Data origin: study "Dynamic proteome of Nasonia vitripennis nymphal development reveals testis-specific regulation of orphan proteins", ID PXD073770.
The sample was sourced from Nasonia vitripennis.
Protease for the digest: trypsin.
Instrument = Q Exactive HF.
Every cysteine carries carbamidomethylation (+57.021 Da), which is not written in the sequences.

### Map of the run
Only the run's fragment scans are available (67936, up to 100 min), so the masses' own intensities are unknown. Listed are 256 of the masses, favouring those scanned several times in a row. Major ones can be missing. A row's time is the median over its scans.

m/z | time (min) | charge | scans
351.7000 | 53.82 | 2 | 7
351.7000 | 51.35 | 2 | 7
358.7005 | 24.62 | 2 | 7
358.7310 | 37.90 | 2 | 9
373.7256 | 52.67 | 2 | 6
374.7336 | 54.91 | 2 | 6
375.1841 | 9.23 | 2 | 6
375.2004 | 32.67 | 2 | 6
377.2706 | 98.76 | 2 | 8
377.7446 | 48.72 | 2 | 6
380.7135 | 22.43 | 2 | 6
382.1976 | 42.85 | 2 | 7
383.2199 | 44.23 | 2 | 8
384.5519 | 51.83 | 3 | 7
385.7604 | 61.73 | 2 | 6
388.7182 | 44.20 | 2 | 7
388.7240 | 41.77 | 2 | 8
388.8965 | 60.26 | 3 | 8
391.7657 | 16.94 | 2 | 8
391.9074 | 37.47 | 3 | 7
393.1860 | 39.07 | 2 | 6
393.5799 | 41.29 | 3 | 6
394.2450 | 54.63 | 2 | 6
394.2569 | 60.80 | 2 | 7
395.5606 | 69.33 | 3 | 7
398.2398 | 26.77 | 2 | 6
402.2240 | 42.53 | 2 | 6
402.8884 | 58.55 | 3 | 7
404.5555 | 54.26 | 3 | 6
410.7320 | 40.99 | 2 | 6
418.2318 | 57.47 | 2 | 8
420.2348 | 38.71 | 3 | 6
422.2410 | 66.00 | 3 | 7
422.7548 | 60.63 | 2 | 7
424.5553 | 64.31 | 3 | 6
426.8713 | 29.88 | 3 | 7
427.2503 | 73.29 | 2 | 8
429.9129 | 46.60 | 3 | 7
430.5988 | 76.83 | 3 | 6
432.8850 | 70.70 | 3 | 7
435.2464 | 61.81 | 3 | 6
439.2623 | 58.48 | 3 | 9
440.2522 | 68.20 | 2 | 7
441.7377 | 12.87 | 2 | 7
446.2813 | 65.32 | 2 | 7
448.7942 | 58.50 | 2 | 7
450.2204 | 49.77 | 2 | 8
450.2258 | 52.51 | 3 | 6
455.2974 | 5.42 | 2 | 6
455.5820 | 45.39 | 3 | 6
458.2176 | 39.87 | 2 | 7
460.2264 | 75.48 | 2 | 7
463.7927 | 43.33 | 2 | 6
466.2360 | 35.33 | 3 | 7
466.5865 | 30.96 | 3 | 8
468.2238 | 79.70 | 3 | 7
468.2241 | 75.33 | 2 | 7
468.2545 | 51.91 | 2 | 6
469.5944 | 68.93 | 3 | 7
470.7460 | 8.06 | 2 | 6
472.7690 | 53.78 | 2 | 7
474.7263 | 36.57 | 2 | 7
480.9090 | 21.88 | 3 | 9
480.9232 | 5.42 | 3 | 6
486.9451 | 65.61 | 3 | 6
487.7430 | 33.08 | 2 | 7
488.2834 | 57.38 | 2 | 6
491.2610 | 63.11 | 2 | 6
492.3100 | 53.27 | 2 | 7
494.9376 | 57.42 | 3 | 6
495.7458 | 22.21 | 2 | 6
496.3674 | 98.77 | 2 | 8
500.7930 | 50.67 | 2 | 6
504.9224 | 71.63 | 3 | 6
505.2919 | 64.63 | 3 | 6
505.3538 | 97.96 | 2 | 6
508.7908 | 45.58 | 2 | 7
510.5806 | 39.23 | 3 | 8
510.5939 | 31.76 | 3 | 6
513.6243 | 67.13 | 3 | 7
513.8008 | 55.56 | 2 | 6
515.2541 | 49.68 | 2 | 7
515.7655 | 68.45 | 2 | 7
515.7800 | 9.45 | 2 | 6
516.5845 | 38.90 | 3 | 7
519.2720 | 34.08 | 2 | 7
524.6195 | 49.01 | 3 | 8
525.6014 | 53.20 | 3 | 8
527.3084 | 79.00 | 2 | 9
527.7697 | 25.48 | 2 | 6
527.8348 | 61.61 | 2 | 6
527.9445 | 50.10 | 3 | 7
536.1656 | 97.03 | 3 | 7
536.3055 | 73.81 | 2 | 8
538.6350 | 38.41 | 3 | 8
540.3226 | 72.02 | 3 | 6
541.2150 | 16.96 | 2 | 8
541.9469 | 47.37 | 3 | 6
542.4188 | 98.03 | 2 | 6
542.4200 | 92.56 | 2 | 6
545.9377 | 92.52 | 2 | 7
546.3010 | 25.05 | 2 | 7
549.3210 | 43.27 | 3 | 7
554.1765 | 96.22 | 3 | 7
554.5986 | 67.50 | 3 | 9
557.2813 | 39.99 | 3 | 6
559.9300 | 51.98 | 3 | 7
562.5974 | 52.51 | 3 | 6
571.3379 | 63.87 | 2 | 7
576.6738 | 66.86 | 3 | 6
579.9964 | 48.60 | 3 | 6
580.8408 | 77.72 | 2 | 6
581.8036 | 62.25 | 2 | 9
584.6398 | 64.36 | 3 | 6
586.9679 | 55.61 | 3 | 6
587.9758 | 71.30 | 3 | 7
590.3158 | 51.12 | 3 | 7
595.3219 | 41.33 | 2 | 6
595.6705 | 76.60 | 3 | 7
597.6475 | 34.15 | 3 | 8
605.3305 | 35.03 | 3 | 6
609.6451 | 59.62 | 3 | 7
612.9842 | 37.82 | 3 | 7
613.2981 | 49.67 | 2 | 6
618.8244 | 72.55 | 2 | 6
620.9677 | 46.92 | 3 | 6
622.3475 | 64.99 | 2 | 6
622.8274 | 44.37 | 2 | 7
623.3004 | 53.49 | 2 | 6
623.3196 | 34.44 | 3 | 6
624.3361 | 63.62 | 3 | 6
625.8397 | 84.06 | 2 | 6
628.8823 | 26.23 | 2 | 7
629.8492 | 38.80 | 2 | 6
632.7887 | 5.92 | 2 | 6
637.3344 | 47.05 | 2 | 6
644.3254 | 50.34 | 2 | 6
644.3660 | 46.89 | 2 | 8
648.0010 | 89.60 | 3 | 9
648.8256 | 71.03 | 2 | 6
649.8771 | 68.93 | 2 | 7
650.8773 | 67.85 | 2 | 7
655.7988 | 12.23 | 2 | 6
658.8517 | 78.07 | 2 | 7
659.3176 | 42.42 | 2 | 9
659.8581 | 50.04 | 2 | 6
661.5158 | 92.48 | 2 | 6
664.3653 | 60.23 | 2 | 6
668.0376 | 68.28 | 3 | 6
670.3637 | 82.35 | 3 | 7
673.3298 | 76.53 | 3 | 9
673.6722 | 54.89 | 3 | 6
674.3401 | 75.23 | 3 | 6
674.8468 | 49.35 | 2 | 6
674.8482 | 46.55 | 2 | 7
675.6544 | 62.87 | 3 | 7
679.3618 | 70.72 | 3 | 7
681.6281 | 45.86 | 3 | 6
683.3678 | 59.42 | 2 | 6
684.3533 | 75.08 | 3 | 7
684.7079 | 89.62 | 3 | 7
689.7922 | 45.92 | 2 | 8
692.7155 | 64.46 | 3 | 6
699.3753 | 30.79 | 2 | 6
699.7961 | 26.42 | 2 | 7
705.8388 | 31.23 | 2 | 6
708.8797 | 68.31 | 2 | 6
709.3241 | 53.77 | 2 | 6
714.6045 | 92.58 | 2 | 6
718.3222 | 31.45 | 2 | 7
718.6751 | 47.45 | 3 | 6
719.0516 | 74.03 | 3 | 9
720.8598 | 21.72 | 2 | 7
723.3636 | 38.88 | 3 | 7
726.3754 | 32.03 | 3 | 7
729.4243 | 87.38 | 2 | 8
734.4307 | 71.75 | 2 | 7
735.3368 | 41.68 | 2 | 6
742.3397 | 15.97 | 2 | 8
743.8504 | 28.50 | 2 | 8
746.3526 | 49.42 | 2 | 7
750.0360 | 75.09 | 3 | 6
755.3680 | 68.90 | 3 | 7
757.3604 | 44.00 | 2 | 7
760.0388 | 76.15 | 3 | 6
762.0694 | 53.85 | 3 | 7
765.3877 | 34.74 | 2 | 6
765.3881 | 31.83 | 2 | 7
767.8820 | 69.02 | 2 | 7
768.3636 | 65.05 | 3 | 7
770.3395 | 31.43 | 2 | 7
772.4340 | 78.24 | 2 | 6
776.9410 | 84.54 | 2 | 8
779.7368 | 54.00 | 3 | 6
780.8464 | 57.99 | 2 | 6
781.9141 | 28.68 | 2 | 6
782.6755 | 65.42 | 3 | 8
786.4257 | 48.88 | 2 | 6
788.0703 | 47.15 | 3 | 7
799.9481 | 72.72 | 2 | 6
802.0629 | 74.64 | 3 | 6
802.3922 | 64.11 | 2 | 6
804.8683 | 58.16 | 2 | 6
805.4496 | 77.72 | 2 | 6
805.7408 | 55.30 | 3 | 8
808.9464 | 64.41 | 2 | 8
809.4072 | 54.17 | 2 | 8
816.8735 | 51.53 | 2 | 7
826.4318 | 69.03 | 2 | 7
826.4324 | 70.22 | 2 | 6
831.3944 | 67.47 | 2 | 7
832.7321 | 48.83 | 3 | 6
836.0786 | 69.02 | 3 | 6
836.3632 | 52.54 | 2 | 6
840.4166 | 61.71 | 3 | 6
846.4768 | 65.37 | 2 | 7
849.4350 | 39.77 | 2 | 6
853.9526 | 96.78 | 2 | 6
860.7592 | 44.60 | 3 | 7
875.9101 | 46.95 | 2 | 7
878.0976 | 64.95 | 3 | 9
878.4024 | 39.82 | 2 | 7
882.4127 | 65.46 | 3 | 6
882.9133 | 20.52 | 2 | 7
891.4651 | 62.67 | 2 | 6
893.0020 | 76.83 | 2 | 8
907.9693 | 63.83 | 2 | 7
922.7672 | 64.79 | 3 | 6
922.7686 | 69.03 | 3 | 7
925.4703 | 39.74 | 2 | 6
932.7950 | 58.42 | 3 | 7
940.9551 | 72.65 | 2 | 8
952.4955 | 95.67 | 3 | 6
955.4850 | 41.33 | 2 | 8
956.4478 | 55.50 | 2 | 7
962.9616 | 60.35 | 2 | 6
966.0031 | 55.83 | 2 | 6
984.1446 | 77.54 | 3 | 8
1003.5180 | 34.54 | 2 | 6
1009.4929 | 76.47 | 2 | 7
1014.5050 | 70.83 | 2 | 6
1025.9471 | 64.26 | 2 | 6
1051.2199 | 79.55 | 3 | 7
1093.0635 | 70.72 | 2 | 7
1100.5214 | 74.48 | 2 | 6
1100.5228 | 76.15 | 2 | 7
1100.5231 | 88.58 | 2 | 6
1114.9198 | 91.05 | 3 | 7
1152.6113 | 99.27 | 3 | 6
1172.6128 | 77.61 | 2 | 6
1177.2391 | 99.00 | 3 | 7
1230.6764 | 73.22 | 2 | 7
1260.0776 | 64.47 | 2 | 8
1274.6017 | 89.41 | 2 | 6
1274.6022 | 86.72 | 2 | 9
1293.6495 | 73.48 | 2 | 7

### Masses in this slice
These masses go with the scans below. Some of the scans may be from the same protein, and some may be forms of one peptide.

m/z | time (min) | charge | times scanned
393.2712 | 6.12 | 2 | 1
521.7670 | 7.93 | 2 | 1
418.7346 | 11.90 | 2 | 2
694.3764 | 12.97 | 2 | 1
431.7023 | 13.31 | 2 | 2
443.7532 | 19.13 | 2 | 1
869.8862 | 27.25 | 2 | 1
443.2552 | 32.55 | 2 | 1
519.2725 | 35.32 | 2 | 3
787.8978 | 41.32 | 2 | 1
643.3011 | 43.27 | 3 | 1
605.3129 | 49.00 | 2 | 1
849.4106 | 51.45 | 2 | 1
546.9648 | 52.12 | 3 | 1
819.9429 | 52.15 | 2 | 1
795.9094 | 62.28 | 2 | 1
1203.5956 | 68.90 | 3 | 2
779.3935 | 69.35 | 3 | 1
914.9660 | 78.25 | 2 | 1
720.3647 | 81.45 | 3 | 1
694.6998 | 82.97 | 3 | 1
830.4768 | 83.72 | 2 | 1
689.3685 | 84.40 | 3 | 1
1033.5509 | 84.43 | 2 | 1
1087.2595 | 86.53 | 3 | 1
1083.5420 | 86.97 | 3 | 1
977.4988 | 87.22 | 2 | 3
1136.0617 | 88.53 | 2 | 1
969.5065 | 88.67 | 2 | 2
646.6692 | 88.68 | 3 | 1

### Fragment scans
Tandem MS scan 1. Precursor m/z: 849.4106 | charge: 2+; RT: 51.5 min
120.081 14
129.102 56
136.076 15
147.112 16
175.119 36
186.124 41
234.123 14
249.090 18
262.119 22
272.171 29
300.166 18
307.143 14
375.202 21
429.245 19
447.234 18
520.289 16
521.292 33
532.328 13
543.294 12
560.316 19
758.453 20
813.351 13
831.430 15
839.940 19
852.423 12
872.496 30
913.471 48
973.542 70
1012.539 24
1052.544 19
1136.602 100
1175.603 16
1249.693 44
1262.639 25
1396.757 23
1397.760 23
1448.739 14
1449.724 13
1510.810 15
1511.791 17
Fragment matches: 175.119 = y1+, 272.171 = y2+, 913.471 = y9+, 1012.539 = y10+, 1175.603 = y11+, 1262.639 = y12+, 1448.739 = y14+, 249.090 = b2+, 136.076 = Y immonium
Candidates, best first: {"TM(ox)SVSYVGASSPLEPR at M+1": "highly likely"}
Protein: RAVE complex protein Rav1 C-terminal domain-containing protein (A0A7M7Q6Y1)

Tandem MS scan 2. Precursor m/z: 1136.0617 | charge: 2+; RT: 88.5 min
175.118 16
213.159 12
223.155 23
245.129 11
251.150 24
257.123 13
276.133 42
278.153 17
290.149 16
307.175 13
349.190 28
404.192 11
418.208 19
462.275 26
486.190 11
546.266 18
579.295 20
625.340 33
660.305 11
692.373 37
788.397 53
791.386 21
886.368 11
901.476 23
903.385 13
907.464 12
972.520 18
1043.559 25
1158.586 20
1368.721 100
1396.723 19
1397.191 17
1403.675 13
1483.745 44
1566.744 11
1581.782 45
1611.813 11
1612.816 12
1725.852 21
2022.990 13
Fragment matches: 278.153 = y2+, 349.190 = y3+, 462.275 = y4+, 625.340 = y5+, 788.397 = y6+, 901.476 = y7+, 972.520 = y8+, 1043.559 = y9+, 1158.586 = y10+, 1368.721 = y12+, 1611.813 = y14+, 1725.852 = y15+, 290.149 = b3+, 418.208 = b4+, 546.266 = b5+, 660.305 = b6+, 903.385 = b8+, 886.368 = b8-NH3+, 257.123 = int. QQ, 276.133 = int. FQ, 404.192 = int. FQQ, 486.190 = int. QNQD, 1612.816 = y14+ isotope
Candidates, best first: {"AAFQQNQDPLDAAIYYLAMK": "almost certain"}
Protein: RAVE complex protein Rav1 C-terminal domain-containing protein (A0A7M7Q6Y1)

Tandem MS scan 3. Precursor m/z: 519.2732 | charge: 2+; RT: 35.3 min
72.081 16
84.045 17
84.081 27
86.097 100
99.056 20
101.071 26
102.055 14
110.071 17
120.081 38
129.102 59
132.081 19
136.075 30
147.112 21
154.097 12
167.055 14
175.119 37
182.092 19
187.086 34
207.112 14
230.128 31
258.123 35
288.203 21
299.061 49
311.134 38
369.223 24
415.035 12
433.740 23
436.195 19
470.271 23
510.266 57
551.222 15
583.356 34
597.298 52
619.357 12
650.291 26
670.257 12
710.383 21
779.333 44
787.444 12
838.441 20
Fragment matches: 175.119 = y1+, 510.266 = y4+, 597.298 = y5+, 710.383 = y6+, 838.441 = y7+, 182.092 = b2-H2O+, 311.134 = b3-NH3+, 101.071 = a1+, 84.045 = Q-NH3 immonium, 86.097 = L/I immonium, 120.081 = F immonium
Candidates, best first: {"QAQISFSTR": "almost certain"}
Protein: RAVE complex protein Rav1 C-terminal domain-containing protein (A0A7M7Q6Y1)

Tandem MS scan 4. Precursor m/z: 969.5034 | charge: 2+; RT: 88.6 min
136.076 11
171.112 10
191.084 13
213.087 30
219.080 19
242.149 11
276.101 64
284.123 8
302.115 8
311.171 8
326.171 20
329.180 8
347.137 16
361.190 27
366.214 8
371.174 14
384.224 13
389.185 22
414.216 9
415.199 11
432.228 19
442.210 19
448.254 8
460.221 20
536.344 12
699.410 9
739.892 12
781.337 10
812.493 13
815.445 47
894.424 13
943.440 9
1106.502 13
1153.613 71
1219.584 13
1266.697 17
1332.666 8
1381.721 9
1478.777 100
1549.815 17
Fragment matches: 536.344 = y4+, 699.410 = y5+, 812.493 = y6+, 1153.613 = y9+, 1266.697 = y10+, 1381.721 = y11+, 1478.777 = y12+, 739.892 = y12++, 1549.815 = y13+, 219.080 = b2+, 276.101 = b3+, 389.185 = b4+, 460.221 = b5+, 371.174 = b4-H2O+, 442.210 = b5-H2O+, 191.084 = a2+, 361.190 = a4+, 432.228 = a5+, 171.112 = int. GL, 213.087 = int. PD, 242.149 = int. GLA, 284.123 = int. APD, 326.171 = int. PDL, 781.337 = int. PEDLYY, 136.076 = Y immonium
Candidates, best first: {"SMGLAPDLPEDLYYLIK": "almost certain"}
Protein: Small ribosomal subunit protein uS15 (A0A7M7PYN0)

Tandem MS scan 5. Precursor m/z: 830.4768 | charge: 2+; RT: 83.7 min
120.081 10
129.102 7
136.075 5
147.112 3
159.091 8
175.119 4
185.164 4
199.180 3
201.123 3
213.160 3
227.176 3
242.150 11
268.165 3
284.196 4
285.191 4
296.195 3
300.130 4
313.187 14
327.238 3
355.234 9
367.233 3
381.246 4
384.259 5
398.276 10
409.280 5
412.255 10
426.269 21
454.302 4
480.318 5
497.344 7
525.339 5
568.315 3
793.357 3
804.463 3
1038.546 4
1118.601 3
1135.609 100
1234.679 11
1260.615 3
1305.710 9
Fragment matches: 175.119 = y1+, 804.463 = y7+, 1135.609 = y10+, 1234.679 = y11+, 1305.710 = y12+, 242.150 = b3+, 355.234 = b4+, 426.269 = b5+, 525.339 = b6+, 327.238 = a4+, 398.276 = a5+, 497.344 = a6+, 199.180 = int. LL-CO, 201.123 = int. SL, 227.176 = int. LL, 268.165 = int. AVP, 284.196 = int. GLL, 120.081 = F immonium
Candidates, best first: {"AGLLAVPSFSTLQSLR": "highly likely"}
Protein: RAVE complex protein Rav1 C-terminal domain-containing protein (A0A7M7Q6Y1)

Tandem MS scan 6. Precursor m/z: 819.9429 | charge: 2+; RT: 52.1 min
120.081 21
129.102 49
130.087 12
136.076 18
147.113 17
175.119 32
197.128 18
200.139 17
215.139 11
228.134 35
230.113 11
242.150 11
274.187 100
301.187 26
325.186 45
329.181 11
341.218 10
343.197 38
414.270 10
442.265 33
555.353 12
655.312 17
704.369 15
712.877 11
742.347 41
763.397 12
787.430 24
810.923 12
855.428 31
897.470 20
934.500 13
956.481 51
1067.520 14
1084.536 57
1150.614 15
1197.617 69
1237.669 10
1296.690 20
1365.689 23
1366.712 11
Fragment matches: 175.119 = y1+, 274.187 = y2+, 655.312 = y5+, 742.347 = y6+, 855.428 = y7+, 956.481 = y8+, 1084.536 = y9+, 1197.617 = y10+, 1296.690 = y11+, 712.877 = y12++, 763.397 = y13++, 215.139 = b2+, 343.197 = b3+, 442.265 = b4+, 555.353 = b5+, 1365.689 = b12+, 1067.520 = y9-NH3+, 704.369 = y12-NH3++, 197.128 = b2-H2O+, 325.186 = b3-H2O+, 414.270 = a4+, 200.139 = int. QV-CO, 228.134 = int. QV, 230.113 = int. TQ, 242.150 = int. LQ, 329.181 = int. TQV, 341.218 = int. QVL
Candidates, best first: {"LTQVLQTLSHEDVR": "almost certain"}
Protein: RAVE complex protein Rav1 C-terminal domain-containing protein (A0A7M7Q6Y1)

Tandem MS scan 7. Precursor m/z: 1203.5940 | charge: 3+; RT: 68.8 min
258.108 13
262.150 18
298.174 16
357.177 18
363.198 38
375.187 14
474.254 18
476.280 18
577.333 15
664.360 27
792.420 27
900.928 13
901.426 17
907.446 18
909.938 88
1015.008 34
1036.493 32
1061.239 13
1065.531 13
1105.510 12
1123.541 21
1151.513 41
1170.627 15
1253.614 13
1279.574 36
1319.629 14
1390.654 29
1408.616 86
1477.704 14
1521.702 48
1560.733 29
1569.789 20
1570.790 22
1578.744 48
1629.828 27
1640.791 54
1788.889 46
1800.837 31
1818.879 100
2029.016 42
Fragment matches: 262.150 = y2+, 363.198 = y3+, 476.280 = y4+, 577.333 = y5+, 664.360 = y6+, 792.420 = y7+, 907.446 = y8+, 1036.493 = y9+, 1151.513 = y10+, 1279.574 = y11+, 1408.616 = y12+, 1521.702 = y13+, 1818.879 = y16+, 909.938 = y16++, 2029.016 = y18+, 1015.008 = y18++, 1065.531 = y19++, 375.187 = b4+, 474.254 = b5+, 1319.629 = b13+, 1390.654 = b14+, 1477.704 = b15+, 1578.744 = b16+, 1788.889 = b18+, 900.928 = y16-H2O++, 901.426 = y16-NH3++, 258.108 = b3-H2O+, 357.177 = b4-H2O+, 1560.733 = b16-H2O+, 298.174 = int. LPS
Candidates, best first: {"SSTVVSKPTDTTDASTPLPSLIEQDEDQSTLTSR at M+2": "almost certain"}
Protein: RAVE complex protein Rav1 C-terminal domain-containing protein (A0A7M7Q6Y1)

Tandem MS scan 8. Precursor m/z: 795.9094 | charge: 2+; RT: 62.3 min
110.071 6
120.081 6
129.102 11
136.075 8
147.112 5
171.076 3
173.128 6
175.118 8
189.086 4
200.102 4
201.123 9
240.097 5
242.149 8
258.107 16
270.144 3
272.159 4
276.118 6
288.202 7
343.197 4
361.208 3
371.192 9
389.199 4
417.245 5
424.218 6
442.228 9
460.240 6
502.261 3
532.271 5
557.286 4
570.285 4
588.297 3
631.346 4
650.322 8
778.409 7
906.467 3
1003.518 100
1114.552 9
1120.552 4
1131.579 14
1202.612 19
Fragment matches: 175.118 = y1+, 288.202 = y2+, 417.245 = y3+, 532.271 = y4+, 778.409 = y6+, 906.467 = y7+, 1003.518 = y8+, 502.261 = y8++, 1131.579 = y9+, 1202.612 = y10+, 189.086 = b2+, 276.118 = b3+, 389.199 = b4+, 460.240 = b5+, 588.297 = b6+, 1114.552 = y9-NH3+, 557.286 = y9-H2O++, 171.076 = b2-H2O+, 258.107 = b3-H2O+, 371.192 = b4-H2O+, 442.228 = b5-H2O+, 570.285 = b6-H2O+, 361.208 = a4+, 173.128 = int. SL-CO, 200.102 = int. AQ, 201.123 = int. SL, 272.159 = int. SLA, 120.081 = F immonium
Candidates, best first: {"TSSLAQPQFVDEIR": "almost certain"}
Protein: RAVE complex protein Rav1 C-terminal domain-containing protein (A0A7M7Q6Y1)

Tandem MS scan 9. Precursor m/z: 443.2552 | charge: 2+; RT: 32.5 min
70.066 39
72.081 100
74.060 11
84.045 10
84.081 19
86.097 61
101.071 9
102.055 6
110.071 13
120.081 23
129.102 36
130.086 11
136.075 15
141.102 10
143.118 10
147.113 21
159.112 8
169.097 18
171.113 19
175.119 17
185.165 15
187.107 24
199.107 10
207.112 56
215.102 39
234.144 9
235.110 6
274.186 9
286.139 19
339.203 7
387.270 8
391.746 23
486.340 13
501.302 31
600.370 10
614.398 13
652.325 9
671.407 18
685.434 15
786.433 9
Fragment matches: 147.113 = y1+, 234.144 = y2+, 501.302 = y5+, 600.370 = y6+, 671.407 = y7+, 786.433 = y8+, 215.102 = b2+, 286.139 = b3+, 129.102 = y1-H2O+, 130.086 = y1-NH3+, 187.107 = a2+, 143.118 = int. AV-CO, 171.113 = int. AV, 70.066 = P immonium, 72.081 = V immonium, 84.081 = K-NH3 immonium, 86.097 = L/I immonium
Candidates, best first: {"VDAVGPLSK": "almost certain"}
Protein: RAVE complex protein Rav1 C-terminal domain-containing protein (A0A7M7Q6Y1)
Apparently also in the isolation window: TPAQVVLR [z=2] - 175.119 = y1+, 199.107 = b2+, 387.270 = y3+, 486.340 = y4+, 614.398 = y5+, 685.434 = y6+

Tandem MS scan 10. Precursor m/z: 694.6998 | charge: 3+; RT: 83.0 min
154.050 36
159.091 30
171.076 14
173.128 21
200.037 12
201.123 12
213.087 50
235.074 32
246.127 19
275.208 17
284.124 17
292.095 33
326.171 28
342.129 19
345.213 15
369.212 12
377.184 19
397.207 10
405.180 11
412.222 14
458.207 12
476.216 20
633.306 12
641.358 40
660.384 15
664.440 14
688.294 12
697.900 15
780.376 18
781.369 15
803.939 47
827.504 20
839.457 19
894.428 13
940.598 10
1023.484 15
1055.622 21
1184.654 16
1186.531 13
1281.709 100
Fragment matches: 275.208 = y2+, 664.440 = y5+, 827.504 = y6+, 1055.622 = y8+, 1184.654 = y9+, 1281.709 = y10+, 641.358 = y10++, 697.900 = y11++, 803.939 = y13++, 839.457 = y14++, 235.074 = b2+, 292.095 = b3+, 405.180 = b4+, 476.216 = b5+, 688.294 = b7+, 171.076 = b2-CH4SO+, 458.207 = b5-H2O+, 377.184 = a4+, 213.087 = int. PD, 284.124 = int. APD, 326.171 = int. PDL, 342.129 = int. PED, 397.207 = int. LAPD
Candidates, best first: {"SM(ox)GLAPDLPEDLYYLIKK": "almost certain"}
Protein: Small ribosomal subunit protein uS15 (A0A7M7PYN0)

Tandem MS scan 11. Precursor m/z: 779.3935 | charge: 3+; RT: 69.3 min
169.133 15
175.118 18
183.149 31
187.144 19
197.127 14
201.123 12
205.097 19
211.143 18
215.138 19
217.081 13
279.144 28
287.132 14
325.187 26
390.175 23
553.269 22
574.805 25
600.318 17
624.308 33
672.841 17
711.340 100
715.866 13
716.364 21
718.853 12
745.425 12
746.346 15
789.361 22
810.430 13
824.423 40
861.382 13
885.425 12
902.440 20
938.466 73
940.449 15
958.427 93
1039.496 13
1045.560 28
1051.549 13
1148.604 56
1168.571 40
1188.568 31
Fragment matches: 175.118 = y1+, 553.269 = y5+, 624.308 = y6+, 711.340 = y7+, 824.423 = y8+, 938.466 = y9+, 1051.549 = y10+, 1148.604 = y11+, 574.805 = y11++, 789.361 = b7+, 902.440 = b8+, 1188.568 = b11+, 885.425 = b8-NH3+, 183.149 = int. PL-CO, 187.144 = int. TI-CO, 197.127 = int. TI-H2O, 201.123 = int. IS, 211.143 = int. PL, 215.138 = int. TI, 217.081 = int. ES, 287.132 = int. TGQ, 325.187 = int. PLN
Candidates, best first: {"DKESTIDITGQPLNISAAYSGR": "highly likely"}
Protein: RAVE complex protein Rav1 C-terminal domain-containing protein (A0A7M7Q6Y1)

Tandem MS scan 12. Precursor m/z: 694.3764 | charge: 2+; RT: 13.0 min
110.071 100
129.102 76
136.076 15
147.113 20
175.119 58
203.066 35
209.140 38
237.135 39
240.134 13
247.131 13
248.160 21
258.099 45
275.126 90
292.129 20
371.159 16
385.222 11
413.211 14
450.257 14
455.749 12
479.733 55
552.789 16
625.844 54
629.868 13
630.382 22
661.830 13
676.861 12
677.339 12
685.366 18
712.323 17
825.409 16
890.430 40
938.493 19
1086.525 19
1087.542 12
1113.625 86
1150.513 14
Fragment matches: 147.113 = y1+, 248.160 = y2+, 450.257 = y4+, 1113.625 = y10+, 625.844 = y11++, 275.126 = b2+, 712.323 = b6+, 825.409 = b7+, 413.211 = b7++, 938.493 = b8+, 129.102 = y1-H2O+, 371.159 = b3-H2O+, 247.131 = a2+, 685.366 = precursor-H2O++, 209.140 = int. HV-CO, 237.135 = int. HV, 110.071 = H immonium
Candidates, best first: {"HHNSHVLITTTK": "almost certain"}
Protein: RAVE complex protein Rav1 C-terminal domain-containing protein (A0A7M7Q6Y1)

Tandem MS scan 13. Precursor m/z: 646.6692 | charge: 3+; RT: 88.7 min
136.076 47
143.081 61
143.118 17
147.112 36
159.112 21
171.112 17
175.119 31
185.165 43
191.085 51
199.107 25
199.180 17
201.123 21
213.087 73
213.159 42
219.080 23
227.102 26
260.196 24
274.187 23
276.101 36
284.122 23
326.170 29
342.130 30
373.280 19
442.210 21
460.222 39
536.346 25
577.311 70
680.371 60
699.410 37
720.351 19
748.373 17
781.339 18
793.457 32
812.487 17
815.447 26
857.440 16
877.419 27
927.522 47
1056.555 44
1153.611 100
Same neutral mass as scan 4, at another charge and at about the same time. Recurring here: scan 4's b2+, b3+, b5+, y4+, y5+, y6+ and y9+.
Fragment matches: 147.112 = y1+, 260.196 = y2+, 373.280 = y3+, 536.346 = y4+, 699.410 = y5+, 812.487 = y6+, 927.522 = y7+, 1056.555 = y8+, 1153.611 = y9+, 577.311 = y9++, 219.080 = b2+, 276.101 = b3+, 460.222 = b5+, 442.210 = b5-H2O+, 191.085 = a2+, 143.118 = int. GL-CO, 171.112 = int. GL, 199.107 = int. PE-CO, 213.087 = int. PD, 227.102 = int. PE, 284.122 = int. APD, 326.170 = int. PDL, 342.130 = int. PED, 781.339 = int. PEDLYY, 136.076 = Y immonium
Candidates, best first: {"SMGLAPDLPEDLYYLIK": "almost certain"}
Protein: Small ribosomal subunit protein uS15 (A0A7M7PYN0)

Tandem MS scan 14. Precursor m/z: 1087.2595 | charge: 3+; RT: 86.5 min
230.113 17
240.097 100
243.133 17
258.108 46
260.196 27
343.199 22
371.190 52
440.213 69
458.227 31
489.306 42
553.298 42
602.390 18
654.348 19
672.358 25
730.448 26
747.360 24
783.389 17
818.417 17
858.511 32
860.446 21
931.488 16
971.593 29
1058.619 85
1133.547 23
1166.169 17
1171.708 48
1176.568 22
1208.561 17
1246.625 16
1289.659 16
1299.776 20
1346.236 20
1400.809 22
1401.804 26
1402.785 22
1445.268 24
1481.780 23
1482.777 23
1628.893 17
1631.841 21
Fragment matches: 260.196 = y2+, 489.306 = y4+, 602.390 = y5+, 730.448 = y6+, 858.511 = y7+, 971.593 = y8+, 1058.619 = y9+, 1171.708 = y10+, 1299.776 = y11+, 1400.809 = y12+, 1628.893 = y14+, 1166.169 = y20++, 1445.268 = y25++, 258.108 = b2+, 371.190 = b3+, 458.227 = b4+, 672.358 = b6+, 1631.841 = b14+, 240.097 = b2-H2O+, 440.213 = b4-H2O+, 553.298 = b5-H2O+, 654.348 = b6-H2O+, 783.389 = b7-H2O+, 230.113 = a2+, 343.199 = a3+, 1401.804 = y12+ isotope
Candidates, best first: {"(ac)-SQISLTEQPHLQQVDLTQLSLQQLTQLK": "almost certain"}
Protein: Prefoldin subunit 5 (100116199, A0A7M7LK25)

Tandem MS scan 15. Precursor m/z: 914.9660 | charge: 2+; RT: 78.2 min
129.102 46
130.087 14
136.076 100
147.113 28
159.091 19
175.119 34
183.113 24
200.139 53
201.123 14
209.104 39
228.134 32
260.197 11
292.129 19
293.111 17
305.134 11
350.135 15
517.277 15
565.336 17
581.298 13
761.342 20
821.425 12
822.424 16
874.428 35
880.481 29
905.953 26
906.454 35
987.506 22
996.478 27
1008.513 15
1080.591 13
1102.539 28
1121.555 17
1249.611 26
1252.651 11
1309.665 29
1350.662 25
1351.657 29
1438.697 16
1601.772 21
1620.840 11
Fragment matches: 147.113 = y1+, 581.298 = y5+, 1008.513 = y8+, 1620.840 = y14+, 209.104 = b2+, 821.425 = b8+, 129.102 = y1-H2O+, 130.087 = y1-NH3+, 305.134 = b3-H2O+, 906.454 = precursor-NH3++, 159.091 = W immonium
Candidates, best first: {"HANGTLNLWQLTFADK": "highly likely"}
Protein: RAVE complex protein Rav1 C-terminal domain-containing protein (A0A7M7Q6Y1)
Apparently also in the isolation window: QVYEGGDSISEVSAFIK [z=2] - 228.134 = b2+, 260.197 = y2+, 565.336 = y5+, 880.481 = y8+, 1080.591 = y10+, 1309.665 = y13+, 1601.772 = y15+

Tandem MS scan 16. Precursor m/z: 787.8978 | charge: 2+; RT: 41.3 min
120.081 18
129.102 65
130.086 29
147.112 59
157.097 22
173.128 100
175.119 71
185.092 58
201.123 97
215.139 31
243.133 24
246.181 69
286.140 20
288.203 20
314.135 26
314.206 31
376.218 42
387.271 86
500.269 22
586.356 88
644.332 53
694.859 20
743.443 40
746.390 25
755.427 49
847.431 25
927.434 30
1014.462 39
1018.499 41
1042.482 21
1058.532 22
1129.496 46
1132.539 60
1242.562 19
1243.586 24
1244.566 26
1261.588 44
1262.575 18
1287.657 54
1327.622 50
Fragment matches: 147.112 = y1+, 376.218 = y3+, 586.356 = y5+, 746.390 = y6+, 847.431 = y7+, 1018.499 = y9+, 1132.539 = y10+, 1261.588 = y11+, 201.123 = b2+, 314.206 = b3+, 129.102 = y1-H2O+, 130.086 = y1-NH3+, 1243.586 = y11-H2O+, 1244.566 = y11-NH3+, 173.128 = a2+, 215.139 = int. LT, 243.133 = int. IE
Candidates, best first: {"SIIENGNTCPLTQK": "almost certain"}
Protein: RAVE complex protein Rav1 C-terminal domain-containing protein (A0A7M7Q6Y1)

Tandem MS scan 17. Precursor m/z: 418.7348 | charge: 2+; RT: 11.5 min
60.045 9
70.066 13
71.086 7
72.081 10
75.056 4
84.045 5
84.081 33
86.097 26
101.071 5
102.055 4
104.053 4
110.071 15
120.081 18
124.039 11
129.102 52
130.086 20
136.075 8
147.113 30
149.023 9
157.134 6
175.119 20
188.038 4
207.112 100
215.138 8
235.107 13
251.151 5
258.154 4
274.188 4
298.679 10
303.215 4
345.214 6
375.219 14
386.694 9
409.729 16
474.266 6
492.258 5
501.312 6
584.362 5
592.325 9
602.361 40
Fragment matches: 147.113 = y1+, 345.214 = y3+, 501.312 = y4+, 602.361 = y5+, 375.219 = y6++, 235.107 = b2+, 492.258 = b4+, 129.102 = y1-H2O+, 130.086 = y1-NH3+, 60.045 = a1+, 207.112 = a2+, 409.729 = precursor-H2O++, 258.154 = int. TR, 70.066 = P immonium, 84.081 = K-NH3 immonium, 120.081 = F immonium
Candidates, best first: {"SFTRPTK": "almost certain"}
Protein: RAVE complex protein Rav1 C-terminal domain-containing protein (A0A7M7Q6Y1)

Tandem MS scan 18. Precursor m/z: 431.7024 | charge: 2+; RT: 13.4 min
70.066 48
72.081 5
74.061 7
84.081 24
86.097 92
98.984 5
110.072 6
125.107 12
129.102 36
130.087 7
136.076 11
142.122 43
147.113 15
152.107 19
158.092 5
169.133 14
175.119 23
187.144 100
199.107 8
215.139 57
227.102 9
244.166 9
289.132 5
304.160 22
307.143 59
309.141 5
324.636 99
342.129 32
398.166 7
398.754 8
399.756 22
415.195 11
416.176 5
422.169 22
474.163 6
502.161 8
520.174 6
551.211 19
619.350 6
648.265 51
Fragment matches: 147.113 = y1+, 307.143 = y2+, 422.169 = y3+, 551.211 = y4+, 648.265 = y5+, 324.636 = y5++, 215.139 = b2+, 129.102 = y1-H2O+, 130.087 = y1-NH3+, 289.132 = y2-H2O+, 187.144 = a2+, 199.107 = int. TP, 227.102 = int. PE, 342.129 = int. PED, 502.161 = int. PEDC, 70.066 = P immonium, 74.061 = T immonium, 84.081 = K-NH3 immonium, 86.097 = L/I immonium
Candidates, best first: {"LTPEDCK": "almost certain"}
Protein: Small ribosomal subunit protein uS15 (A0A7M7PYN0)

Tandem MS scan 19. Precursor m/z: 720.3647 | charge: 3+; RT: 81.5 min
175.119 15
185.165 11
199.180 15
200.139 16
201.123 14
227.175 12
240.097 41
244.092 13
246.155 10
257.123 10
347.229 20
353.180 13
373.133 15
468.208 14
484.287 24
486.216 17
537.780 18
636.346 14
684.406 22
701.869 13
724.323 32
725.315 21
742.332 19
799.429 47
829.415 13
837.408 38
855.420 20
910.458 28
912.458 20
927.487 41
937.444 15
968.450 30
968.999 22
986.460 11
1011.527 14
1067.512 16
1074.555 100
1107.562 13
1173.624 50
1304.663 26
Fragment matches: 347.229 = y3+, 484.287 = y4+, 684.406 = y6+, 799.429 = y7+, 927.487 = y8+, 1074.555 = y9+, 537.780 = y9++, 1173.624 = y10+, 1304.663 = y11+, 257.123 = b2+, 742.332 = b6+, 855.420 = b7+, 986.460 = b8+, 910.458 = y8-NH3+, 829.415 = y14-NH3++, 240.097 = b2-NH3+, 353.180 = b3-NH3+, 468.208 = b4-NH3+, 724.323 = b6-H2O+, 725.315 = b6-NH3+, 837.408 = b7-H2O+, 968.450 = b8-H2O+, 1067.512 = b9-H2O+, 201.123 = int. SL, 244.092 = int. DQ, 373.133 = int. DQE, 486.216 = int. LDQE
Candidates, best first: {"QQLDQELMVFQDSLHSLK": "almost certain"}
Protein: Prefoldin subunit 5 (100116199, A0A7M7LK25)

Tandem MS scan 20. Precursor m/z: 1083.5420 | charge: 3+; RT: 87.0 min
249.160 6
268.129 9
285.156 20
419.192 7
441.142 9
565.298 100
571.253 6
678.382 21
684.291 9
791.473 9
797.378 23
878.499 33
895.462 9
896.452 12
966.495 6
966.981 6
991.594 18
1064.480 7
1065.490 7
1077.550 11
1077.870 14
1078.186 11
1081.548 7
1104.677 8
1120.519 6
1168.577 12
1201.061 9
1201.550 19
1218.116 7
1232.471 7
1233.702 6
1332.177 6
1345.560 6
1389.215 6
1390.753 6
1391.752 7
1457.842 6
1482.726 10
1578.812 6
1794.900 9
Fragment matches: 565.298 = y5+, 678.382 = y6+, 791.473 = y7+, 878.499 = y8+, 991.594 = y9+, 1104.677 = y10+, 1233.702 = y11+, 1578.812 = y14+, 1794.900 = y16+, 966.495 = y17++, 1168.577 = y20++, 1218.116 = y21++, 1482.726 = y26++, 285.156 = b3+, 268.129 = b3-NH3+, 684.291 = b7-NH3+, 797.378 = b8-NH3+, 895.462 = b9-H2O+, 896.452 = b9-NH3+, 1081.548 = b10-H2O+, 1064.480 = b19-NH3++, 1120.519 = b20-H2O++, 1077.550 = precursor-H2O+++, 1077.870 = precursor-NH3+++, 419.192 = int. PSYA
Candidates, best first: {"QGVSTNNLVWAFHSESEEELLSLIPSYAK": "highly likely"}
Protein: RAVE complex protein Rav1 C-terminal domain-containing protein (A0A7M7Q6Y1)

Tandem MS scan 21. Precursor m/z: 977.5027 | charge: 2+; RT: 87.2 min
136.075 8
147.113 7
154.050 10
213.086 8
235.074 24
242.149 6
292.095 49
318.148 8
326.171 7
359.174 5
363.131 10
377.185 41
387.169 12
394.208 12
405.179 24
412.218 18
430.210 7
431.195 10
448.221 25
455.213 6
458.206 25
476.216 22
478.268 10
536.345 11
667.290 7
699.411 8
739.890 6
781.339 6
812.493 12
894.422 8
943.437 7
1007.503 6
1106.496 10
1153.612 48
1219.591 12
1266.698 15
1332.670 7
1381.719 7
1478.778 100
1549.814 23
Relative to scan 4, the neutral mass is about 16.00 Da heavier. Shared peaks include scan 4's y5+, y6+, y9+, y10+, y11+, y12+, y12++ and y13+. Shifted by that mass: that scan's b2+ to 235.074, b3+ to 292.095, b4+ to 405.179, b5+ to 476.216.
Fragment matches: 147.113 = y1+, 536.345 = y4+, 699.411 = y5+, 812.493 = y6+, 1153.612 = y9+, 1266.698 = y10+, 1381.719 = y11+, 1478.778 = y12+, 739.890 = y12++, 1549.814 = y13+, 235.074 = b2+, 292.095 = b3+, 405.179 = b4+, 476.216 = b5+, 387.169 = b4-H2O+, 412.218 = b5-CH4SO+, 458.206 = b5-H2O+, 377.185 = a4+, 448.221 = a5+, 213.086 = int. PD, 242.149 = int. GLA, 318.148 = int. M(ox)GL, 326.171 = int. PDL, 455.213 = int. DLPE, 667.290 = int. PDLPED, 781.339 = int. PEDLYY, 136.075 = Y immonium
Candidates, best first: {"SM(ox)GLAPDLPEDLYYLIK": "highly likely"}
Protein: Small ribosomal subunit protein uS15 (A0A7M7PYN0)

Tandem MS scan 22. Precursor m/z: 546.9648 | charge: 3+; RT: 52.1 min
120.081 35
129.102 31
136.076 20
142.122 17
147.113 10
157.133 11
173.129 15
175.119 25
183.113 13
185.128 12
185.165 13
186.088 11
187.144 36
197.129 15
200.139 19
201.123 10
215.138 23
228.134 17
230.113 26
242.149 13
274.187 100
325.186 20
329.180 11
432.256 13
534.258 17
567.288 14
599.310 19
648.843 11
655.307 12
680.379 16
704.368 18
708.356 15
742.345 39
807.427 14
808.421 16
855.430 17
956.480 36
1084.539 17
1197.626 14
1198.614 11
Same neutral mass as scan 6, at another charge and at about the same time. The peaks in common include that scan's y1+, y2+, y5+, y6+, y7+, y8+, y9+ and y10+.
Fragment matches: 175.119 = y1+, 274.187 = y2+, 655.307 = y5+, 742.345 = y6+, 855.430 = y7+, 956.480 = y8+, 1084.539 = y9+, 1197.626 = y10+, 599.310 = y10++, 648.843 = y11++, 215.138 = b2+, 534.258 = y9-NH3++, 704.368 = y12-NH3++, 197.129 = b2-H2O+, 325.186 = b3-H2O+, 187.144 = a2+, 173.129 = int. LS-CO, 183.113 = int. LS-H2O, 200.139 = int. QV-CO, 201.123 = int. LS, 228.134 = int. QV, 230.113 = int. TQ, 242.149 = int. LQ, 329.180 = int. TQV
Candidates, best first: {"LTQVLQTLSHEDVR": "almost certain"}
Protein: RAVE complex protein Rav1 C-terminal domain-containing protein (A0A7M7Q6Y1)

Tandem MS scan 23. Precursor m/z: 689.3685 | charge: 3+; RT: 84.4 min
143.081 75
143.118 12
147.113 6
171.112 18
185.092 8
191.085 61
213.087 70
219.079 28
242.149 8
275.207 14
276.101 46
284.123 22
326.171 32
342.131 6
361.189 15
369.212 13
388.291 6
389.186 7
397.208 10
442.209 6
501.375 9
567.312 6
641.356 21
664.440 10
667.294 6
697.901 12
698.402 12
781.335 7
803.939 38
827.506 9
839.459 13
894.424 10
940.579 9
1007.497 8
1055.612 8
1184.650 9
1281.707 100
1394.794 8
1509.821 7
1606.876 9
Relative to scan 10, this peptide measures about 15.99 Da lighter. The peaks in common include scan 10's y6+, y8+, y9+, y10+, y10++, y11++, y13++ and y14++. Moved by the same mass: scan 10's b2+ to 219.079, b3+ to 276.101, b4+ to 389.186.
Fragment matches: 147.113 = y1+, 275.207 = y2+, 388.291 = y3+, 501.375 = y4+, 664.440 = y5+, 827.506 = y6+, 940.579 = y7+, 1055.612 = y8+, 1184.650 = y9+, 1281.707 = y10+, 641.356 = y10++, 1394.794 = y11+, 697.901 = y11++, 1509.821 = y12+, 1606.876 = y13+, 803.939 = y13++, 839.459 = y14++, 219.079 = b2+, 276.101 = b3+, 389.186 = b4+, 442.209 = b5-H2O+, 191.085 = a2+, 361.189 = a4+, 143.118 = int. GL-CO, 171.112 = int. GL, 185.092 = int. PD-CO, 213.087 = int. PD, 242.149 = int. GLA, 284.123 = int. APD, 326.171 = int. PDL, 342.131 = int. PED, 397.208 = int. LAPD, 667.294 = int. PDLPED, 781.335 = int. PEDLYY, 698.402 = y11++ isotope
Candidates, best first: {"SMGLAPDLPEDLYYLIKK": "almost certain"}
Protein: Small ribosomal subunit protein uS15 (A0A7M7PYN0)

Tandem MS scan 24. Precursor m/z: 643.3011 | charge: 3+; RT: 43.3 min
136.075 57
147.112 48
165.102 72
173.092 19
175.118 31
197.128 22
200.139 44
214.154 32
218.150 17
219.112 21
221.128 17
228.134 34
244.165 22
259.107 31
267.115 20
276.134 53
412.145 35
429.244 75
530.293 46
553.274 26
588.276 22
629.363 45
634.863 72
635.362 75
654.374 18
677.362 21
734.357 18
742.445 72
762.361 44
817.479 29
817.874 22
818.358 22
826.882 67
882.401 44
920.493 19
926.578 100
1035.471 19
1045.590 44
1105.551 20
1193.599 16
Fragment matches: 147.112 = y1+, 218.150 = y2+, 429.244 = y4+, 530.293 = y5+, 677.362 = y6+, 1193.599 = y10+, 762.361 = y13++, 826.882 = y14++, 276.134 = b2+, 200.139 = y2-H2O+, 817.874 = y14-H2O++, 259.107 = b2-NH3+
Candidates, best first: {"FQESNECLDKFTPNAK": "almost certain"}
Protein: Prefoldin subunit 5 (100116199, A0A7M7LK25)

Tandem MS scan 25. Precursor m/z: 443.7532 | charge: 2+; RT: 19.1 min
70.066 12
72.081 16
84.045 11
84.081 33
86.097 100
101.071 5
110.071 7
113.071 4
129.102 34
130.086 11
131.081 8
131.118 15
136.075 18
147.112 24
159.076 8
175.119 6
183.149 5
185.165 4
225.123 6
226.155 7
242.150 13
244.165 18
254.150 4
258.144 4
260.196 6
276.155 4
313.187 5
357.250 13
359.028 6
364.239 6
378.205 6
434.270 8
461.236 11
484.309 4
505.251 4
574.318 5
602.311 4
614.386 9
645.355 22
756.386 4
Fragment matches: 147.112 = y1+, 276.155 = y2+, 461.236 = y4+, 574.318 = y5+, 645.355 = y6+, 242.150 = b2+, 313.187 = b3+, 129.102 = y1-H2O+, 130.086 = y1-NH3+, 258.144 = y2-H2O+, 756.386 = y7-NH3+, 378.205 = y7-H2O++, 225.123 = b2-NH3+, 84.045 = E-H2O immonium, 84.081 = K-NH3 immonium, 86.097 = L/I immonium, 101.071 = Q immonium
Candidates, best first: {"IQAIGQEK": "almost certain"}
Protein: Prefoldin subunit 5 (100116199, A0A7M7LK25)

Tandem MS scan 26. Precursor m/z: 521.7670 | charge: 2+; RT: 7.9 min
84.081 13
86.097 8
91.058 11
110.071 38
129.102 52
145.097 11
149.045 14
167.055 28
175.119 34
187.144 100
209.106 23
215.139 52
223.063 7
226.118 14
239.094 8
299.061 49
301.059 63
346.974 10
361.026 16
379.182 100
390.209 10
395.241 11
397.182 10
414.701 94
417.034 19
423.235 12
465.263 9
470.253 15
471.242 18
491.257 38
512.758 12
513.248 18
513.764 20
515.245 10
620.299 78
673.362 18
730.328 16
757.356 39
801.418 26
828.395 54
Fragment matches: 175.119 = y1+, 390.209 = y3+, 491.257 = y4+, 620.299 = y5+, 757.356 = y6+, 379.182 = y6++, 828.395 = y7+, 414.701 = y7++, 471.242 = y8++, 215.139 = b2+, 423.235 = b4+, 187.144 = a2+, 395.241 = a4+, 512.758 = precursor-H2O++, 513.248 = precursor-NH3++, 86.097 = L/I immonium, 110.071 = H immonium
Candidates, best first: {"TLAHETSQR": "almost certain"}
Protein: RAVE complex protein Rav1 C-terminal domain-containing protein (A0A7M7Q6Y1)

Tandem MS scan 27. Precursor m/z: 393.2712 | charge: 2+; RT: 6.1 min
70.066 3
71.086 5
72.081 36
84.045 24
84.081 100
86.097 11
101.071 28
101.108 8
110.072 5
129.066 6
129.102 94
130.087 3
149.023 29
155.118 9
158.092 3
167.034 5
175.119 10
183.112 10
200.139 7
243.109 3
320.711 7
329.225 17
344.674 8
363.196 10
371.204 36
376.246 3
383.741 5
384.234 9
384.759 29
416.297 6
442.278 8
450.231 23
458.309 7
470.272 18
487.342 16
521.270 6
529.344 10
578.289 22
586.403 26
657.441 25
Fragment matches: 416.297 = y3+, 586.403 = y5+, 657.441 = y6+, 329.225 = y6++, 200.139 = b2+, 129.102 = y1-H2O+, 130.087 = y1-NH3+, 320.711 = y6-NH3++, 183.112 = b2-NH3+, 101.108 = a1+, 384.759 = precursor-NH3++, 72.081 = V immonium, 84.081 = K-NH3 immonium, 86.097 = L/I immonium
Candidates, best first: {"KAVAIRK": "almost certain"}
Protein: Small ribosomal subunit protein uS15 (A0A7M7PYN0)

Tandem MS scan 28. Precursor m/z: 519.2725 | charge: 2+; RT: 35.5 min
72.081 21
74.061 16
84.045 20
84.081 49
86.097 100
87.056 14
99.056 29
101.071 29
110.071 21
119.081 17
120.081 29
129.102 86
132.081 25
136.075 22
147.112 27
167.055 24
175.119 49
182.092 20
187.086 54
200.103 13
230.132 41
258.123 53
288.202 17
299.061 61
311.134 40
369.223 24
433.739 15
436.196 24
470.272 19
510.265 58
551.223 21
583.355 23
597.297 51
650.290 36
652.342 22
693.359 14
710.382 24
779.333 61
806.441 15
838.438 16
The same precursor as scan 3 and at about the same time. Shared peaks include scan 3's y1+, y4+, y5+, y6+ and y7+.
Fragment matches: 175.119 = y1+, 510.265 = y4+, 597.297 = y5+, 710.382 = y6+, 838.438 = y7+, 200.103 = b2+, 693.359 = y6-NH3+, 182.092 = b2-H2O+, 311.134 = b3-NH3+, 101.071 = a1+, 74.061 = T immonium, 84.045 = Q-NH3 immonium, 86.097 = L/I immonium, 120.081 = F immonium
Candidates, best first: {"QAQISFSTR": "almost certain"}
Protein: RAVE complex protein Rav1 C-terminal domain-containing protein (A0A7M7Q6Y1)

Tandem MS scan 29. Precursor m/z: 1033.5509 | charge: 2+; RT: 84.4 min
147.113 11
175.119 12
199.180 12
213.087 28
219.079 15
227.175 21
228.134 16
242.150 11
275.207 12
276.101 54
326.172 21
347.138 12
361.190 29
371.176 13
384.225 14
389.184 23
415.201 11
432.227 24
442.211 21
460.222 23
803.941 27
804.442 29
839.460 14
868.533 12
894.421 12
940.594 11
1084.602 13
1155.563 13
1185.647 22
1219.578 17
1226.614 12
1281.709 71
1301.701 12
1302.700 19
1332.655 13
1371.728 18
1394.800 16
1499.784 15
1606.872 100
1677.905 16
Same neutral mass as scan 23, in a different charge state and at about the same time. Shared peaks include scan 23's y1+, y2+, y7+, y10+, y11+, y13+, y13++ and y14++.
Fragment matches: 147.113 = y1+, 275.207 = y2+, 940.594 = y7+, 1281.709 = y10+, 1394.800 = y11+, 1606.872 = y13+, 803.941 = y13++, 1677.905 = y14+, 839.460 = y14++, 219.079 = b2+, 276.101 = b3+, 389.184 = b4+, 460.222 = b5+, 371.176 = b4-H2O+, 442.211 = b5-H2O+, 361.190 = a4+, 432.227 = a5+, 199.180 = int. LI-CO, 213.087 = int. PD, 227.175 = int. LI, 242.150 = int. GLA, 326.172 = int. PDL, 804.442 = y13++ isotope
Candidates, best first: {"SMGLAPDLPEDLYYLIKK": "almost certain"}
Protein: Small ribosomal subunit protein uS15 (A0A7M7PYN0)

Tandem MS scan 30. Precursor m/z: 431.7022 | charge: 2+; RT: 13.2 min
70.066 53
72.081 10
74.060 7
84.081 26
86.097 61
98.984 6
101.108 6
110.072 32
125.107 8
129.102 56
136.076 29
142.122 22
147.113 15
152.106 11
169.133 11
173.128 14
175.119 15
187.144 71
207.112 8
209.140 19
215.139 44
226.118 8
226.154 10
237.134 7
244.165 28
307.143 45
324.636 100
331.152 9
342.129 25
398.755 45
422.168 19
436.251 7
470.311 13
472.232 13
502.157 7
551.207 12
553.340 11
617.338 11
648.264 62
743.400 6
Same precursor as scan 18 and at about the same time. The peaks in common include scan 18's b2+, y1+, y2+, y3+, y4+, y5+ and y5++.
Fragment matches: 147.113 = y1+, 307.143 = y2+, 422.168 = y3+, 551.207 = y4+, 648.264 = y5+, 324.636 = y5++, 215.139 = b2+, 129.102 = y1-H2O+, 187.144 = a2+, 342.129 = int. PED, 502.157 = int. PEDC, 70.066 = P immonium, 74.060 = T immonium, 84.081 = K-NH3 immonium, 86.097 = L/I immonium, 101.108 = K immonium
Candidates, best first: {"LTPEDCK": "almost certain"}
Protein: Small ribosomal subunit protein uS15 (A0A7M7PYN0)

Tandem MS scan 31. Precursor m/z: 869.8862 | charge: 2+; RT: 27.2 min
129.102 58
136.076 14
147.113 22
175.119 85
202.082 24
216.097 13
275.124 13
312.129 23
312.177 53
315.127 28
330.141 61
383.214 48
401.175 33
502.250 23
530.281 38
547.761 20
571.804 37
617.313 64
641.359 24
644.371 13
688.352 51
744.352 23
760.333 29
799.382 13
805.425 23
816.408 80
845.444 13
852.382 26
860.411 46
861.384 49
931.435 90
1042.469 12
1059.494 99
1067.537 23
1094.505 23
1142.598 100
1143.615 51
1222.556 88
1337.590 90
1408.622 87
Fragment matches: 175.119 = y1+, 312.177 = y2+, 383.214 = y3+, 530.281 = y4+, 617.313 = y5+, 688.352 = y6+, 816.408 = y7+, 931.435 = y8+, 1059.494 = y9+, 1222.556 = y10+, 1337.590 = y11+, 1408.622 = y12+, 202.082 = b2+, 330.141 = b3+, 401.175 = b4+, 799.382 = y7-NH3+, 1042.469 = y9-NH3+, 760.333 = y13-NH3++, 312.129 = b3-H2O+, 216.097 = int. SQ, 315.127 = int. QAD, 136.076 = Y immonium
Candidates, best first: {"NSQADYQDQASFAHR at M+1": "almost certain"}
Protein: RAVE complex protein Rav1 C-terminal domain-containing protein (A0A7M7Q6Y1)

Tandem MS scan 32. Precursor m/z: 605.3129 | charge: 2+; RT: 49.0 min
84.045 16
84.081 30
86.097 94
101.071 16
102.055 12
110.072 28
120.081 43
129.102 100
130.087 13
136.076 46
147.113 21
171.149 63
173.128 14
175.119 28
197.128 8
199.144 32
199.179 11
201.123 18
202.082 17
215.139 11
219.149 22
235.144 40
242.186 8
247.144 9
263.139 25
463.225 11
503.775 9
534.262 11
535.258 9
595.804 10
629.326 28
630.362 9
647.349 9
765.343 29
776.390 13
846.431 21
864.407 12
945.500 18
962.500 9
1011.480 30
Fragment matches: 147.113 = y1+, 535.258 = y4+, 765.343 = y6+, 864.407 = y7+, 1011.480 = y8+, 199.144 = b2+, 129.102 = y1-H2O+, 130.087 = y1-NH3+, 171.149 = a2+, 84.045 = E-H2O immonium, 84.081 = K-NH3 immonium, 101.071 = Q immonium, 102.055 = E immonium, 120.081 = F immonium
Candidates, best first: {"VVFVTEQMEK": "almost certain"}
Protein: Prefoldin subunit 5 (100116199, A0A7M7LK25)
Apparently also in the isolation window: LKLDEIHSVELAGGSSR [z=3] - 175.119 = y1+, 242.186 = b2+, 463.225 = y5+, 534.262 = y6+, 647.349 = y7+, 776.390 = y8+

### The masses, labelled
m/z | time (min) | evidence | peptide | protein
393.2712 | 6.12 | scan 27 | KAVAIRK | Small ribosomal subunit protein uS15 (A0A7M7PYN0)
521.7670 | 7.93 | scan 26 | TLAHETSQR | RAVE complex protein Rav1 C-terminal domain-containing protein (A0A7M7Q6Y1)
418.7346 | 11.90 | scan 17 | SFTRPTK | RAVE complex protein Rav1 C-terminal domain-containing protein (A0A7M7Q6Y1)
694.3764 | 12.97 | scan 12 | HHNSHVLITTTK | RAVE complex protein Rav1 C-terminal domain-containing protein (A0A7M7Q6Y1)
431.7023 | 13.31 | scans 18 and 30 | LTPEDCK | Small ribosomal subunit protein uS15 (A0A7M7PYN0)
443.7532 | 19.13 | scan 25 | IQAIGQEK | Prefoldin subunit 5 (A0A7M7LK25)
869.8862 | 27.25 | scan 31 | NSQADYQDQASFAHR at M+1 | RAVE complex protein Rav1 C-terminal domain-containing protein (A0A7M7Q6Y1)
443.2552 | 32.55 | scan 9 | VDAVGPLSK | RAVE complex protein Rav1 C-terminal domain-containing protein (A0A7M7Q6Y1)
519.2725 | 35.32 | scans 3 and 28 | QAQISFSTR | RAVE complex protein Rav1 C-terminal domain-containing protein (A0A7M7Q6Y1)
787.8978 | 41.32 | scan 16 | SIIENGNTCPLTQK | RAVE complex protein Rav1 C-terminal domain-containing protein (A0A7M7Q6Y1)
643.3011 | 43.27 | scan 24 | FQESNECLDKFTPNAK | Prefoldin subunit 5 (A0A7M7LK25)
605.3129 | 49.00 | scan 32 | VVFVTEQMEK | Prefoldin subunit 5 (A0A7M7LK25)
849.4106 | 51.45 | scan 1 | TM(ox)SVSYVGASSPLEPR at M+1 | RAVE complex protein Rav1 C-terminal domain-containing protein (A0A7M7Q6Y1)
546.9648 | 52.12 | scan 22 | LTQVLQTLSHEDVR | RAVE complex protein Rav1 C-terminal domain-containing protein (A0A7M7Q6Y1)
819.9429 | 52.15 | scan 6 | LTQVLQTLSHEDVR | RAVE complex protein Rav1 C-terminal domain-containing protein (A0A7M7Q6Y1)
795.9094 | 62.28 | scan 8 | TSSLAQPQFVDEIR | RAVE complex protein Rav1 C-terminal domain-containing protein (A0A7M7Q6Y1)
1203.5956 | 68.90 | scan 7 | SSTVVSKPTDTTDASTPLPSLIEQDEDQSTLTSR at M+2 | RAVE complex protein Rav1 C-terminal domain-containing protein (A0A7M7Q6Y1)
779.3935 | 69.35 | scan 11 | DKESTIDITGQPLNISAAYSGR | RAVE complex protein Rav1 C-terminal domain-containing protein (A0A7M7Q6Y1)
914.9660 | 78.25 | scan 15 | HANGTLNLWQLTFADK | RAVE complex protein Rav1 C-terminal domain-containing protein (A0A7M7Q6Y1)
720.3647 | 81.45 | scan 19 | QQLDQELMVFQDSLHSLK | Prefoldin subunit 5 (A0A7M7LK25)
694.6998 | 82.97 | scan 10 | SM(ox)GLAPDLPEDLYYLIKK | Small ribosomal subunit protein uS15 (A0A7M7PYN0)
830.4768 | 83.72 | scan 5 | AGLLAVPSFSTLQSLR | RAVE complex protein Rav1 C-terminal domain-containing protein (A0A7M7Q6Y1)
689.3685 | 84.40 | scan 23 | SMGLAPDLPEDLYYLIKK | Small ribosomal subunit protein uS15 (A0A7M7PYN0)
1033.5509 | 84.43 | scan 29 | SMGLAPDLPEDLYYLIKK | Small ribosomal subunit protein uS15 (A0A7M7PYN0)
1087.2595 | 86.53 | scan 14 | (ac)-SQISLTEQPHLQQVDLTQLSLQQLTQLK | Prefoldin subunit 5 (A0A7M7LK25)
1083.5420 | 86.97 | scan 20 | QGVSTNNLVWAFHSESEEELLSLIPSYAK | RAVE complex protein Rav1 C-terminal domain-containing protein (A0A7M7Q6Y1)
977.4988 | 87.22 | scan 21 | SM(ox)GLAPDLPEDLYYLIK | Small ribosomal subunit protein uS15 (A0A7M7PYN0)
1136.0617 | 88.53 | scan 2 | AAFQQNQDPLDAAIYYLAMK | RAVE complex protein Rav1 C-terminal domain-containing protein (A0A7M7Q6Y1)
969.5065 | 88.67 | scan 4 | SMGLAPDLPEDLYYLIK | Small ribosomal subunit protein uS15 (A0A7M7PYN0)
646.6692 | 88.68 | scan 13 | SMGLAPDLPEDLYYLIK | Small ribosomal subunit protein uS15 (A0A7M7PYN0)

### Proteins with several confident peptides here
- Scans 1, 2, 3, 5, 6, 7, 8, 9, 11, 12, 15, 16, 17, 20, 22, 26, 28 and 31: 16 peptides of RAVE complex protein Rav1 C-terminal domain-containing protein (A0A7M7Q6Y1). These scans cover residues 621-629, 666-699, 765-780, 872-880, 1142-1156, 1158-1169, 1248-1269, 1279-1285, 1349-1362, 1376-1391, 1393-1406, 1463-1476, 1555-1563, 1677-1692, 1888-1916 and 1949-1968 of its 3431 residues.
- Scans 4, 10, 13, 18, 21, 23, 27, 29 and 30: 4 peptides of Small ribosomal subunit protein uS15 (A0A7M7PYN0). These scans cover residues 28-34 and 77-100 of its 151 residues.
- Scans 14, 19, 24, 25 and 32: 5 peptides of Prefoldin subunit 5 (100116199, A0A7M7LK25). These scans cover residues 2-47, 53-68 and 117-134 of its 158 residues.